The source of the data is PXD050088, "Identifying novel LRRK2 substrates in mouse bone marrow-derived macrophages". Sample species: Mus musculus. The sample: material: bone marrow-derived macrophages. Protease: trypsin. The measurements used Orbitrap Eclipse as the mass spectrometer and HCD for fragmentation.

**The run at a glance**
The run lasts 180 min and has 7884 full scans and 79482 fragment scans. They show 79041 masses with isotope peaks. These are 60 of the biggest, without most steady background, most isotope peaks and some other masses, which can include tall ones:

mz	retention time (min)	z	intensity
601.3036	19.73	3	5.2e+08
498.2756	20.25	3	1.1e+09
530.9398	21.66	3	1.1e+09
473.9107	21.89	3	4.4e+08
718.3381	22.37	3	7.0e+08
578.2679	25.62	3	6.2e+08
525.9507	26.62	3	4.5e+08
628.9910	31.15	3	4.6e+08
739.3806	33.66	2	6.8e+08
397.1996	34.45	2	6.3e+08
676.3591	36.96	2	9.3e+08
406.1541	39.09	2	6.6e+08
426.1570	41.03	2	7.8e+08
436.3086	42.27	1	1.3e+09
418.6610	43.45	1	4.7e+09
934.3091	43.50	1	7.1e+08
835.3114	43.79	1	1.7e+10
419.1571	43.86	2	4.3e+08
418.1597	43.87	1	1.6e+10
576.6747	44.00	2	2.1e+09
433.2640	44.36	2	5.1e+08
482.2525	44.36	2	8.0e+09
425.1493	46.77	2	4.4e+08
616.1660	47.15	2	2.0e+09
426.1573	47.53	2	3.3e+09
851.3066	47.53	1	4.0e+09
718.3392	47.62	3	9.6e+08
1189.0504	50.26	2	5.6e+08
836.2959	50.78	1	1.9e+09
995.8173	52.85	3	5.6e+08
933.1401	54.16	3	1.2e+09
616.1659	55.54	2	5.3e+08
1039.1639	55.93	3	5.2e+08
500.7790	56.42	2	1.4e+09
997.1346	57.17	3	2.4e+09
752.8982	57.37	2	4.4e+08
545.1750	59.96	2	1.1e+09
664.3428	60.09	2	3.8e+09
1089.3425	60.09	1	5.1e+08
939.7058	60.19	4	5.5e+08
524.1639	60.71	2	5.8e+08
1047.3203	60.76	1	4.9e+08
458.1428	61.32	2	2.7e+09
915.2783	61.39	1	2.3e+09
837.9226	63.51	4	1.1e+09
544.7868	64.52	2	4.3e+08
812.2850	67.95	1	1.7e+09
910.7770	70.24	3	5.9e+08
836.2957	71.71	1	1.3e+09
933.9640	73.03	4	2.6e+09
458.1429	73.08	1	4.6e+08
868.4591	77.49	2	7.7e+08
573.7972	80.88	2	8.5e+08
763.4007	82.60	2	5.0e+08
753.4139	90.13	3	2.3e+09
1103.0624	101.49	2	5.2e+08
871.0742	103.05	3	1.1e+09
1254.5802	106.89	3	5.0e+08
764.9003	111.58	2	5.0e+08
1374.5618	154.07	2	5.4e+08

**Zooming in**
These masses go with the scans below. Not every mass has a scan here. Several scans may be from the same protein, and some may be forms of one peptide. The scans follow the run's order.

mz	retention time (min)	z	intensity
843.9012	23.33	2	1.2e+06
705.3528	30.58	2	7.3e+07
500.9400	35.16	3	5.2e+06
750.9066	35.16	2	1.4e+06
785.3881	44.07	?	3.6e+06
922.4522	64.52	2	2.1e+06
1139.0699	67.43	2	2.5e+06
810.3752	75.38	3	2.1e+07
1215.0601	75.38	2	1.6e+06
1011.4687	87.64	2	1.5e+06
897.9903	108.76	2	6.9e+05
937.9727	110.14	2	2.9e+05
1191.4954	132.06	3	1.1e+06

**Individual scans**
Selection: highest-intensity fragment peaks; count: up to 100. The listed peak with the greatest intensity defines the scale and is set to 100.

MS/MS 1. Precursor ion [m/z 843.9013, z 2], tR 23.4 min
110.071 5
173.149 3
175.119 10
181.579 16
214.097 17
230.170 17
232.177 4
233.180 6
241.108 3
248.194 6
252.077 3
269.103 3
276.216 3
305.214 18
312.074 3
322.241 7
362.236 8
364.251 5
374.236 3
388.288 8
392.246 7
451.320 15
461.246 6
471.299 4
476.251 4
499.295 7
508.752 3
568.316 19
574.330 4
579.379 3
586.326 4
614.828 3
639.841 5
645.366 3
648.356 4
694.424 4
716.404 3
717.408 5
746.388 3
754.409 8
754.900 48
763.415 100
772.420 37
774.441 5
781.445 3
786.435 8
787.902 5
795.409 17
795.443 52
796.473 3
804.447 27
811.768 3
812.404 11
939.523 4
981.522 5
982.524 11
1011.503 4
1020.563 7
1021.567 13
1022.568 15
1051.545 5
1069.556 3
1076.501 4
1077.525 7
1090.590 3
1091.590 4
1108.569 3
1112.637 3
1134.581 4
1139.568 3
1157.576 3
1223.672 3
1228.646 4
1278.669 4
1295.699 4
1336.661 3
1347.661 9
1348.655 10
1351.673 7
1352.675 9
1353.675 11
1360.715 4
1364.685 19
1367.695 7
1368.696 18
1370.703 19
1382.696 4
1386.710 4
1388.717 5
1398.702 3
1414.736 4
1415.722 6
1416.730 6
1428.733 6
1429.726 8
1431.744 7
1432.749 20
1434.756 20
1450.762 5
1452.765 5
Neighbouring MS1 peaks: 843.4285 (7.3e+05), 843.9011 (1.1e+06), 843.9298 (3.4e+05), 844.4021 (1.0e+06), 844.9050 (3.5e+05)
Peptide call: [TMTpro]-SM[Oxidation]S[Phospho]HQAAIASQR
Chance of being right: 0.75
Not ruled out: [TMTpro]-S[Phospho]M[Oxidation]SHQAAIASQR (confidence 0.15)
Peaks accounted for (first sequence):
110.071,imm H
175.119,y1
305.214,cleaved tag
364.251,a1
392.246,b1
461.246,y4
574.330,y5
645.366,y6
716.404,y7
981.522,y9

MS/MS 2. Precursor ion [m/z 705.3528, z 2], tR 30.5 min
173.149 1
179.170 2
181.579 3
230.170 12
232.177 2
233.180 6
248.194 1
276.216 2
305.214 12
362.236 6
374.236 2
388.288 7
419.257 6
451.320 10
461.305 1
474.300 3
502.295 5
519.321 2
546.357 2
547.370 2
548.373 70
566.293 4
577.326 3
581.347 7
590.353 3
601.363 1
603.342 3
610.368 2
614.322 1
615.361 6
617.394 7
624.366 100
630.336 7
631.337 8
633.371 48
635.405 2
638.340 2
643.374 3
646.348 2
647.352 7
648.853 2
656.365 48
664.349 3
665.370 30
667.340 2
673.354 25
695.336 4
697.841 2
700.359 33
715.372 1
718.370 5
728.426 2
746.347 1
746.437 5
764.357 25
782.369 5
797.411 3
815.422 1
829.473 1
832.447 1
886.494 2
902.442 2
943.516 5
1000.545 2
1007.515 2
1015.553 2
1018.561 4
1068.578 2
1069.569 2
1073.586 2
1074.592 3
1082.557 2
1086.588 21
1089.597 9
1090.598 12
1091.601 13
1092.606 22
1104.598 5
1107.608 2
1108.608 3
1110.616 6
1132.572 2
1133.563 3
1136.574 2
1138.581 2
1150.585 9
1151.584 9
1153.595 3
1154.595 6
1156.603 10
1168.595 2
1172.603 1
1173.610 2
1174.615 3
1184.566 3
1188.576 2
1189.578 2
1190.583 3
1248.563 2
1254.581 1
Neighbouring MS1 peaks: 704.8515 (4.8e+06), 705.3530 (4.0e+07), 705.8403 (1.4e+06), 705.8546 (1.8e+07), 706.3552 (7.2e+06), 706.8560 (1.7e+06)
Peptide call: [TMTpro]-GGM[Oxidation]ES[Phospho]PK[TMTpro]
Chance of being right: 0.99
Peaks accounted for:
305.214,cleaved tag
362.236,b1
419.257,b2
451.320,y1
502.295,b3-CH4SO
548.373,y2
566.293,b3
617.394,y3-H3PO4
631.337,b4-CH4SO
656.365,precursor-H3PO4++
667.340,a4
673.354,precursor-CH4SO++
695.336,b4
715.372,y3
746.437,y4-H3PO4
764.357,b5-H3PO4

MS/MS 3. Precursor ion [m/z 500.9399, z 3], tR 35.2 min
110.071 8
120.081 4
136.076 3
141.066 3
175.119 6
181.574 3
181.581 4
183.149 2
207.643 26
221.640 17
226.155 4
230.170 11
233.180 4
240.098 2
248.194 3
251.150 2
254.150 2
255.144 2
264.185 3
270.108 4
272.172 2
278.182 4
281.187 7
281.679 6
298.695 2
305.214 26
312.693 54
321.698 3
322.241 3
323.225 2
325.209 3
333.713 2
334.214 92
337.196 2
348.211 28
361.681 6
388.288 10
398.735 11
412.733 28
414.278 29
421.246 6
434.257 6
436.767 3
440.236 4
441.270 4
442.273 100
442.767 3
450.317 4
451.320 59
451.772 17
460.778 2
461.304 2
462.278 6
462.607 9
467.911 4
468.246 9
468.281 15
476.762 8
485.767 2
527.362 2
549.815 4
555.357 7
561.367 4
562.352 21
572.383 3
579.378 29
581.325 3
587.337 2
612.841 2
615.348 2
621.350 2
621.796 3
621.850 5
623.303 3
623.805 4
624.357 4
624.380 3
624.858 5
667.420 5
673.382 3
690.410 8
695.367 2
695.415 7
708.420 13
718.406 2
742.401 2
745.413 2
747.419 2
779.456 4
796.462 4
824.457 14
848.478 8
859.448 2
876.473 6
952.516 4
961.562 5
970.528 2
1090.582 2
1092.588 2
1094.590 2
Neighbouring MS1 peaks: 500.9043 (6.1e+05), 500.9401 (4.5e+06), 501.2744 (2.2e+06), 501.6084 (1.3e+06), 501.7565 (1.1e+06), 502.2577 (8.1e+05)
Peptide call: [TMTpro]-HIS[Phospho]AEQK[TMTpro]
Chance of being right: 0.99
Peaks accounted for:
110.071,imm H
221.640,b1++
278.182,b2++
281.679,y2-NH3++
305.214,cleaved tag
312.693,b3-H3PO4++
348.211,b4-H3PO4++
361.681,b3++
412.733,b5-H3PO4++
414.278,a1
442.273,b1
451.320,y1
468.281,precursor-H3PO4+++
476.762,b6-H3PO4++
527.362,a2
555.357,b2
561.367,y2-H2O
562.352,y2-NH3
579.378,y2
624.380,b3-H3PO4
690.410,y3-H2O
695.415,b4-H3PO4
708.420,y3
779.456,y4
824.457,b5-H3PO4
848.478,y5-H3PO4
952.516,b6-H3PO4
961.562,y6-H3PO4

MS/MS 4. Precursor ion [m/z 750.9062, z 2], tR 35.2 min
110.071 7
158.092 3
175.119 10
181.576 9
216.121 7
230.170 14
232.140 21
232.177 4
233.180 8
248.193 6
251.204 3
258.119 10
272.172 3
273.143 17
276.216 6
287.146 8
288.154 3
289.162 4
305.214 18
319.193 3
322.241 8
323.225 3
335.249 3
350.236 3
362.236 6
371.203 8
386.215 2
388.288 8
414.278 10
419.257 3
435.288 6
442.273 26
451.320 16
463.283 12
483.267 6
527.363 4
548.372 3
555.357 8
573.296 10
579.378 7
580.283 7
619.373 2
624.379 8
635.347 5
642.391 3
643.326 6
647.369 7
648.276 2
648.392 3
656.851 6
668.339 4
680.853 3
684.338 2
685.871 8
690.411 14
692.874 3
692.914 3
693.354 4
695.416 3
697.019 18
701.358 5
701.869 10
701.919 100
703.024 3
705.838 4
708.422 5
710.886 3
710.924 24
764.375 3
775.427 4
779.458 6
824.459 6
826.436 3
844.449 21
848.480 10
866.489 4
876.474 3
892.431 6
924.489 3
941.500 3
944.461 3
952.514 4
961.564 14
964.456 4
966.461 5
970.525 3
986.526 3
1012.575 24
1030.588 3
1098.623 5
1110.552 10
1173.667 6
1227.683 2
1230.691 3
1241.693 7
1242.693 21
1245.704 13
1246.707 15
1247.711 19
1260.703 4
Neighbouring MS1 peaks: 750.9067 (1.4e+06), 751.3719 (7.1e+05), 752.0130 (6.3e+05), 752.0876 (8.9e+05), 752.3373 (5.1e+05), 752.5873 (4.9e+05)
Same neutral mass as scan 3, at another charge and at about the same time. Shared peaks include scan 3's b1, b2, y1, y2, y3 and y4.
Peptide call: [TMTpro]-HIS[Phospho]AEQK[TMTpro]
Chance of being right: 0.99
Peaks accounted for:
110.071,imm H
305.214,cleaved tag
414.278,a1
442.273,b1
451.320,y1
527.363,a2
555.357,b2
579.378,y2
624.379,b3-H3PO4
690.411,y3-H2O
695.416,b4-H3PO4
701.919,precursor-H3PO4++
708.422,y3
779.458,y4
824.459,b5-H3PO4
848.480,y5-H3PO4
952.514,b6-H3PO4
961.564,y6-H3PO4

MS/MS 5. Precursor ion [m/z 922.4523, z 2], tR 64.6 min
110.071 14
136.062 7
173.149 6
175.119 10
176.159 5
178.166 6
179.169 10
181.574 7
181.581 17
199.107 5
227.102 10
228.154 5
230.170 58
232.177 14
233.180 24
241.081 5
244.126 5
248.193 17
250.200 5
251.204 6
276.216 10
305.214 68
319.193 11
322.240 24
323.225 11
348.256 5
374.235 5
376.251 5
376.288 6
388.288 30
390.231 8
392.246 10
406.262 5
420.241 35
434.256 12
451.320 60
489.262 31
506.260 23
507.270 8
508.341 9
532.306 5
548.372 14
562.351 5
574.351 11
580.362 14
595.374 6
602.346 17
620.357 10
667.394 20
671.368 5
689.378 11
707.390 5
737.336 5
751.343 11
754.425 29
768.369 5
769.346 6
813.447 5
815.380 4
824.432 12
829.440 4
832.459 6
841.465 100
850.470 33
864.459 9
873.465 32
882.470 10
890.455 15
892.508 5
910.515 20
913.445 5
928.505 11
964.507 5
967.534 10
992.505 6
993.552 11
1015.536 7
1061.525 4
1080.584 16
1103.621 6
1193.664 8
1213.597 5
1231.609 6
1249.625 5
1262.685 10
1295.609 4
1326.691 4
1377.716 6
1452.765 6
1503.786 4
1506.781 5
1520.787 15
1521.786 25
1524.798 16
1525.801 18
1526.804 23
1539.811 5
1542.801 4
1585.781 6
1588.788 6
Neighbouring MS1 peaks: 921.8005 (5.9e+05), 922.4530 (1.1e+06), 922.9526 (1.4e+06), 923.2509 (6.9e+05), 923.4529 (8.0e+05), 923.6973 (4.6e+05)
Peptide call: [TMTpro]-DSLS[Phospho]M[Oxidation]GVSSEK[TMTpro]
Chance of being right: 0.85
Not ruled out: [TMTpro]-DS[Phospho]LSM[Oxidation]GVSSEK[TMTpro] (confidence 0.15)
Peaks accounted for (first sequence):
305.214,cleaved tag
392.246,a1
420.241,b1
451.320,y1
489.262,b2-H2O
507.270,b2
562.351,y2-H2O
580.362,y2
602.346,b3-H2O
620.357,b3
667.394,y3
689.378,b4-H3PO4
754.425,y4
769.346,b4-H2O
873.465,precursor-H3PO4++
890.455,precursor-CH4SO++
892.508,y6-H2O
910.515,y6
913.445,precursor-H2O++
992.505,b7-H3PO4
993.552,y7-CH4SO
1295.609,b10-H3PO4
1326.691,y10-H3PO4

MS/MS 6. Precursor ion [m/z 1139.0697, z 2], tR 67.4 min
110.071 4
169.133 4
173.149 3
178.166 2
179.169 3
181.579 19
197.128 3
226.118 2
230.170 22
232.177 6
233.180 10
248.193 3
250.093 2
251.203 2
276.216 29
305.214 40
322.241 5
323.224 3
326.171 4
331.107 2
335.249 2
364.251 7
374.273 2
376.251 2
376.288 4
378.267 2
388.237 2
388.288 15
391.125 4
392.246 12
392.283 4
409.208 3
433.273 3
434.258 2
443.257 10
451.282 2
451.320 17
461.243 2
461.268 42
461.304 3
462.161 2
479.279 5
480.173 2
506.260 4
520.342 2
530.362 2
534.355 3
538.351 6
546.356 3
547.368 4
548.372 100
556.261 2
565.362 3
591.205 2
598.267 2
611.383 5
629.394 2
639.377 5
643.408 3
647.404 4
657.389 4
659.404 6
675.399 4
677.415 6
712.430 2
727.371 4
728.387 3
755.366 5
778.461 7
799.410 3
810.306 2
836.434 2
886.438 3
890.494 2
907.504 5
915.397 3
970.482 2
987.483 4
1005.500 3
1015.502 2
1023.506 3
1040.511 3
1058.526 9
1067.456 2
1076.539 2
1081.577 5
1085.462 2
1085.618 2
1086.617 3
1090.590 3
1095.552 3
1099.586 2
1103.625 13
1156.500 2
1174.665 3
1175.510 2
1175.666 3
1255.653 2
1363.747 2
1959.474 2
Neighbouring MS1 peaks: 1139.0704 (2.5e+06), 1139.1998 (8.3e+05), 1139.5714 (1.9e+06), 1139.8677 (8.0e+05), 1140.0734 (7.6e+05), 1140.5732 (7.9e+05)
Peptide call: [TMTpro]-SS[Phospho]PVC[Carbamidomethyl]STAPVETEPK[TMTpro]
Chance of being right: 0.75
Not ruled out: [TMTpro]-SSPVC[Carbamidomethyl]S[Phospho]TAPVETEPK[TMTpro] (confidence 0.20)
Peaks accounted for (first sequence):
169.133,internal PV-CO
197.128,internal PV
305.214,cleaved tag
326.171,internal PVE
364.251,a1
392.246,b1
451.320,y1
461.268,b2-H3PO4
530.362,y2-H2O
548.372,y2
556.261,internal PVETE
657.389,b4-H3PO4
659.404,y3-H2O
677.415,y3
727.371,a4
755.366,b4
778.461,y4
907.504,y5
915.397,b5
1005.500,b7-H3PO4
1076.539,b8-H3PO4
1085.462,b7-H2O
1085.618,y7-H2O
1086.617,y7-H2O 13C
1103.625,y7
1156.500,b8-H2O
1174.665,y8
1175.666,y8 13C

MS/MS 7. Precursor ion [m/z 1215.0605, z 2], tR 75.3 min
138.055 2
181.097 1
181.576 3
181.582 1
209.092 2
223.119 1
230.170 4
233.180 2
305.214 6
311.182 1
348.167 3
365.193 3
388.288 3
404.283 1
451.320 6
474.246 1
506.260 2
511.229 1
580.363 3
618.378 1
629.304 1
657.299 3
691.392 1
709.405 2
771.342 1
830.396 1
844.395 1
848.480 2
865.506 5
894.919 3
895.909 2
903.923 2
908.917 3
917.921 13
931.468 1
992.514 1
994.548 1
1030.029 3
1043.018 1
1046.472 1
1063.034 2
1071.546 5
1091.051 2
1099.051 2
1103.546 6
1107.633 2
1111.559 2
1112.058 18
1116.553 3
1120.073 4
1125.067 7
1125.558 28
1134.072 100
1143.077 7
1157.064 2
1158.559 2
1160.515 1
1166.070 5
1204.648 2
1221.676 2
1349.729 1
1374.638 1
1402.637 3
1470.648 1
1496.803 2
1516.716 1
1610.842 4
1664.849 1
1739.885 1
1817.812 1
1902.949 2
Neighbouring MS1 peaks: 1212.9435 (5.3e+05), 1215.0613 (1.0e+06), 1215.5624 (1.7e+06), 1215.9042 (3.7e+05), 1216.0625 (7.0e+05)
Peptide call: [Acetyl]-T[Phospho]M[Oxidation]RYENFQNLEREEK[TMTpro]
Chance of being right: 0.99
Peaks accounted for:
305.214,cleaved tag
451.320,y1
580.363,y2
691.392,y3-H2O
709.405,y3
848.480,y4-NH3
865.506,y4
994.548,y5
1030.029,y13++
1071.546,y14-CH4SO++
1103.546,y14++
1107.633,y6
1166.070,precursor-H3PO4++
1204.648,y7-NH3
1221.676,y7
1349.729,y8
1496.803,y9
1610.842,y10
1739.885,y11
1902.949,y12

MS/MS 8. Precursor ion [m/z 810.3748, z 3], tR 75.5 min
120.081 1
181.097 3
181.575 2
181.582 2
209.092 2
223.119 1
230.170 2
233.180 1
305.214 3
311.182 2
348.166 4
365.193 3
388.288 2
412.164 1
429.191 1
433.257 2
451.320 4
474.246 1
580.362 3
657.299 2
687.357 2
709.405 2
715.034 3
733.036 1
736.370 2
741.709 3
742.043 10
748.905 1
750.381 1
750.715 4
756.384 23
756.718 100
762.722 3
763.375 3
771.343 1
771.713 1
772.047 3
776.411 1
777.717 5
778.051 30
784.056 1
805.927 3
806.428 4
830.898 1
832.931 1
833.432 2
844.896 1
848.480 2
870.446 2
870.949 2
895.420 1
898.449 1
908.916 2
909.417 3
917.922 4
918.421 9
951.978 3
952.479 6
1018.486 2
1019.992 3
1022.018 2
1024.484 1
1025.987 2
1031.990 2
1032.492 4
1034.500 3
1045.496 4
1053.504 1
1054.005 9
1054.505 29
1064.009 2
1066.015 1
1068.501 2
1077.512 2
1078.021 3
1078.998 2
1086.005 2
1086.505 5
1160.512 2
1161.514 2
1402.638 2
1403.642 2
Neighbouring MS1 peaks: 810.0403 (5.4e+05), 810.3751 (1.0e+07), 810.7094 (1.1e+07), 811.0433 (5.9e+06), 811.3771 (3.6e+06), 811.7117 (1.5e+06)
The same neutral mass as scan 7, in a different charge state and at about the same time. The peaks in common include that scan's y1, y2 and y3.
Peptide call: [Acetyl]-T[Phospho]M[Oxidation]RYENFQNLEREEK[TMTpro]
Chance of being right: 0.50
Not ruled out: [Acetyl]-TM[Oxidation]RY[Phospho]ENFQNLEREEK[TMTpro] (confidence 0.35)
Peaks accounted for (first sequence):
120.081,imm F
305.214,cleaved tag
429.191,b3-H3PO4
433.257,y4++
451.320,y1
580.362,y2
709.405,y3
748.905,y9++
777.717,precursor-H3PO4+++
805.927,y10++
806.428,y10++ 13C
848.480,y4-NH3
870.446,y11++
870.949,y11++ 13C
951.978,y12++
952.479,y12++ 13C

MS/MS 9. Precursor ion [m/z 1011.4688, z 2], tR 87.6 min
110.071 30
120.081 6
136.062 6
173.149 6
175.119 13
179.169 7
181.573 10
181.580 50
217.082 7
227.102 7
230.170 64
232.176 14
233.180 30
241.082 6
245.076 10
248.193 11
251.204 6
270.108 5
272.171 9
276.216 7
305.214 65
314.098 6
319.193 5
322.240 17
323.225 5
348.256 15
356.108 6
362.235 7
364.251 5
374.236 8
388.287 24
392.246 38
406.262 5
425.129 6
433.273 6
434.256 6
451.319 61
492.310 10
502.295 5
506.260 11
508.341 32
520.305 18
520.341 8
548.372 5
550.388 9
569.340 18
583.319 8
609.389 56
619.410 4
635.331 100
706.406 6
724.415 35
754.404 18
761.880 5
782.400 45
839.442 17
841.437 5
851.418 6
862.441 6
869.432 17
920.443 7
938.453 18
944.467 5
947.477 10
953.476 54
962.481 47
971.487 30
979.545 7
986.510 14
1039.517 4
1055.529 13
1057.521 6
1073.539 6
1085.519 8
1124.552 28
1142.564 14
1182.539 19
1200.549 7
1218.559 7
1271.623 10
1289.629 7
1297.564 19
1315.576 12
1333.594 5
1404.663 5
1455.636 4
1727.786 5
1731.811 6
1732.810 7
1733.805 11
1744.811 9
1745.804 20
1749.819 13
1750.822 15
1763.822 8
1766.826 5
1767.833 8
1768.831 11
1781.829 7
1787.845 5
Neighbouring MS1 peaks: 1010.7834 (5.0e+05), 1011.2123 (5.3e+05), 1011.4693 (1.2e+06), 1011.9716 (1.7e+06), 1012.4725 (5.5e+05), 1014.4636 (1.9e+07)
Peptide call: [TMTpro]-SQDFSS[Phospho]FDDTGK[TMTpro]
Chance of being right: 0.98
Peaks accounted for:
120.081,imm F
305.214,cleaved tag
364.251,a1
392.246,b1
451.319,y1
492.310,a2
502.295,b2-H2O
508.341,y2
520.305,b2
609.389,y3
635.331,b3
706.406,y4-H2O
724.415,y4
754.404,a4
782.400,b4
839.442,y5
841.437,a5
851.418,b5-H2O
869.432,b5
938.453,b6-H3PO4
962.481,precursor-H3PO4++
986.510,y6
1055.529,y7-H3PO4
1085.519,b7-H3PO4
1142.564,y8-H3PO4
1200.549,b8-H3PO4
1289.629,y9-H3PO4
1315.576,b9-H3PO4
1404.663,y10-H3PO4

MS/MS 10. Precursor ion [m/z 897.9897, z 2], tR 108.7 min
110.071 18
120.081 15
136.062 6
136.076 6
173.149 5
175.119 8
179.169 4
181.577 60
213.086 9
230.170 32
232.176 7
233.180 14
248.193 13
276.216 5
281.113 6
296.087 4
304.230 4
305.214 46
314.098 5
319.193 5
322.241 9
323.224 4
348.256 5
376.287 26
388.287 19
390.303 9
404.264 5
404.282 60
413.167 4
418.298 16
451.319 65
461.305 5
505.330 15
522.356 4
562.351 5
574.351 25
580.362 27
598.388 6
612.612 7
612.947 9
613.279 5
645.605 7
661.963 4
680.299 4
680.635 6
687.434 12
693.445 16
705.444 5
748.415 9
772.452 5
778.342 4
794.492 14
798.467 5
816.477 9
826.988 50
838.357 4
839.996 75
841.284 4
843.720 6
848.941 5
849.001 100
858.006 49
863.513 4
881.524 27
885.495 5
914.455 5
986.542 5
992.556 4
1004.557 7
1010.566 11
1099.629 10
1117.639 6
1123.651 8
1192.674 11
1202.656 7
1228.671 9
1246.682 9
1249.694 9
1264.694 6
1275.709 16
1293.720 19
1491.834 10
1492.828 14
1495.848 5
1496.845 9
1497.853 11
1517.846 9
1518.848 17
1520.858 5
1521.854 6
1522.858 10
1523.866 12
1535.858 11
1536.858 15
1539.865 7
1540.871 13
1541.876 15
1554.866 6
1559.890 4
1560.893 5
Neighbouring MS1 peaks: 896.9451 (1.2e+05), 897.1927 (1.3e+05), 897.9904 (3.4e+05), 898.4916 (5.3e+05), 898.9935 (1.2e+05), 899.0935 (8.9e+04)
Peptide call: [TMTpro]-VTS[Phospho]LESTLEK[TMTpro]
Chance of being right: 0.99
Peaks accounted for:
305.214,cleaved tag
376.287,a1
404.282,b1
451.319,y1
505.330,b2
562.351,y2-H2O
574.351,b3-H3PO4
580.362,y2
687.434,b4-H3PO4
693.445,y3
794.492,y4
816.477,b5-H3PO4
849.001,precursor-H3PO4++
863.513,y5-H2O
881.524,y5
914.455,b5
992.556,y6-H2O
1004.557,b7-H3PO4
1010.566,y6
1117.639,b8-H3PO4
1123.651,y7
1192.674,y8-H3PO4
1246.682,b9-H3PO4
1293.720,y9-H3PO4

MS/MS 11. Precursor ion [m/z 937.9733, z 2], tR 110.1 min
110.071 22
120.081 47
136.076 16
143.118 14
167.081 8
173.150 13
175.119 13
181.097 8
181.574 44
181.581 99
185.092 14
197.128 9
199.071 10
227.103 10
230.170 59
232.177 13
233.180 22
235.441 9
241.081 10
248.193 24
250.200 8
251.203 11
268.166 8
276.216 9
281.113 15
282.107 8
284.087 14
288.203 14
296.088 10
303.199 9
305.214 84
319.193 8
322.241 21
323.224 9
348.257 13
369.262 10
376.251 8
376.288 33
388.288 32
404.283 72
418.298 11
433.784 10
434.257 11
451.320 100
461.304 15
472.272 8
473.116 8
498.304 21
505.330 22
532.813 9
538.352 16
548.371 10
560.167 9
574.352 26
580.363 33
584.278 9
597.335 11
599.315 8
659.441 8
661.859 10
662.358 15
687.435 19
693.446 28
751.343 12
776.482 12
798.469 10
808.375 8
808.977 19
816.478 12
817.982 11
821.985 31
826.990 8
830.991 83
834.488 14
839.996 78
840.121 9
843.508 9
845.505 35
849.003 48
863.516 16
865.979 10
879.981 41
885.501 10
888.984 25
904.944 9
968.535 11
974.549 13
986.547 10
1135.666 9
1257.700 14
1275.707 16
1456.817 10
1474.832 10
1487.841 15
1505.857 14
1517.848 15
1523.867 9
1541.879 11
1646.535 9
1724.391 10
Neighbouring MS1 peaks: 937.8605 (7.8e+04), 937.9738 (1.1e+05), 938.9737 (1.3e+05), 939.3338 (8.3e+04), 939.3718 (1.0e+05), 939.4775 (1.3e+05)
Relative to scan 10, the neutral mass is about 79.97 Da heavier. The peaks in common include scan 10's b1, b2, y1, y2 and y3.
Peptide call: [TMTpro]-VTS[Phospho]LEST[Phospho]LEK[TMTpro]
Chance of being right: 0.75
Not ruled out: [TMTpro]-VTS[Phospho]LES[Phospho]TLEK[TMTpro] (confidence 0.20)
Peaks accounted for (first sequence):
305.214,cleaved tag
376.288,a1
404.283,b1
451.320,y1
505.330,b2
574.352,b3-H3PO4
580.363,y2
687.435,b4-H3PO4
693.446,y3
776.482,y4-H3PO4
816.478,b5-H3PO4
863.516,y5-H3PO4
888.984,precursor-H3PO4++

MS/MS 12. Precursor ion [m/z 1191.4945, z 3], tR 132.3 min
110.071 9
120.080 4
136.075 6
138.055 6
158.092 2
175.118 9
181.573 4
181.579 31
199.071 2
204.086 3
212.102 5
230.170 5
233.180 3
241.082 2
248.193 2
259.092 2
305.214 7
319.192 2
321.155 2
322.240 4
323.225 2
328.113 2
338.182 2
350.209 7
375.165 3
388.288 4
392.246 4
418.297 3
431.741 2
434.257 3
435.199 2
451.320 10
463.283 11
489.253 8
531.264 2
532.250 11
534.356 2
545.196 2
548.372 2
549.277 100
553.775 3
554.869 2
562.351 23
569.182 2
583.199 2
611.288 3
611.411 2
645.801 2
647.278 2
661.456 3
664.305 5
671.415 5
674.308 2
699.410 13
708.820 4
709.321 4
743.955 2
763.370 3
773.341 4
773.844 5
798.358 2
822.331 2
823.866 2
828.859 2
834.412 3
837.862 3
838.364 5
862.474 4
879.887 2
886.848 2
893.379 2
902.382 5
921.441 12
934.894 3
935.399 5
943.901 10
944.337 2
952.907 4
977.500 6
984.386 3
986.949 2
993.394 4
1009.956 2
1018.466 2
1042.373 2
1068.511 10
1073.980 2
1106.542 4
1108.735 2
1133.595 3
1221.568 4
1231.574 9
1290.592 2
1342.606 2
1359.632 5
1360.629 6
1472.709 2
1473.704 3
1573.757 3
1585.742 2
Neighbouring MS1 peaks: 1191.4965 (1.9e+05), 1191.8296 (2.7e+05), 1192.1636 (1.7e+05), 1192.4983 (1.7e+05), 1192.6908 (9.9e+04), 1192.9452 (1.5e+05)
Peptide call: [TMTpro]-SAVHYDEDS[Phospho]GS[Phospho]EEETLQYFSAVDPNYR
Chance of being right: 0.99
Peaks accounted for:
110.071,imm H
120.080,imm F
136.075,imm Y
158.092,y1-NH3
175.118,y1
212.102,internal PN
241.082,internal EE-H2O
259.092,internal EE
305.214,cleaved tag
321.155,y2-NH3
338.182,y2
350.209,b4++
375.165,internal PNY
392.246,b1
431.741,b5++
435.199,y3-NH3
463.283,b2
489.253,b6++
531.264,y4-H2O
532.250,y4-NH3
534.356,a3
545.196,internal HYDE
549.277,y4
553.775,b7++
562.351,b3
611.288,b8++
645.801,b9-H3PO4++
647.278,y5-NH3
664.305,y5
671.415,a4
674.308,b10-H3PO4++
699.410,b4
763.370,y6
822.331,b12-H3PO4++
834.412,y7
862.474,b5
886.848,b13-H3PO4++
921.441,y8
977.500,b6
1068.511,y9
1106.542,b7
1221.568,b8
1231.574,y10
1290.592,b9-H3PO4
1342.606,y11-NH3
1359.632,y11
1360.629,y11 13C
1472.709,y12
1473.704,y12 13C
1573.757,y13

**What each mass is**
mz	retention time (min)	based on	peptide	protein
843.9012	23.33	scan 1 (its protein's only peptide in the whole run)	[TMTpro]-SM[Oxidation]S[Phospho]HQAAIASQR (site uncertain)	Vps26b (rests on one peptide)
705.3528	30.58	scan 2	[TMTpro]-GGM[Oxidation]ES[Phospho]PK[TMTpro]	Mgl2
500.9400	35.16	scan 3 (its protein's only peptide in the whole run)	[TMTpro]-HIS[Phospho]AEQK[TMTpro]	Mlxip (or a close relative) (rests on one peptide)
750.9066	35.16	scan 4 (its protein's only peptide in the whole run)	[TMTpro]-HIS[Phospho]AEQK[TMTpro]	Mlxip (or a close relative) (rests on one peptide)
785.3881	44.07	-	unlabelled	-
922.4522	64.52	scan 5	[TMTpro]-DSLS[Phospho]M[Oxidation]GVSSEK[TMTpro] (site uncertain)	Atg2b
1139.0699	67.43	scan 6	[TMTpro]-SS[Phospho]PVC[Carbamidomethyl]STAPVETEPK[TMTpro] (site uncertain)	Atg2b
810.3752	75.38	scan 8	[Acetyl]-T[Phospho]M[Oxidation]RYENFQNLEREEK[TMTpro] (site uncertain)	Mgl2
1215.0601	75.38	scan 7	[Acetyl]-T[Phospho]M[Oxidation]RYENFQNLEREEK[TMTpro]	Mgl2
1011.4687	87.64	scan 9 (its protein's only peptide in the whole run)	[TMTpro]-SQDFSS[Phospho]FDDTGK[TMTpro]	Nedd1 (rests on one peptide)
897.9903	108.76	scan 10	[TMTpro]-VTS[Phospho]LESTLEK[TMTpro]	Mgl2
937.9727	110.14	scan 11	[TMTpro]-VTS[Phospho]LEST[Phospho]LEK[TMTpro] (site uncertain)	Mgl2
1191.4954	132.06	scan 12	[TMTpro]-SAVHYDEDS[Phospho]GS[Phospho]EEETLQYFSAVDPNYR	Atg2b

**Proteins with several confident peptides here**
- Scans 2, 7, 8, 10 and 11: 3 peptides of Macrophage galactose N-acetyl-galactosamine specific lectin 2 (Mgl2, A9XX86). These scans cover residues 2-16, 27-33 and 138-147 of its 381 residues.
- Scans 5, 6 and 12: 3 peptides of Autophagy-related protein 2 homolog B (Atg2b, Q80XK6). These scans cover residues 239-253, 378-388 and 1007-1033 of its 2075 residues.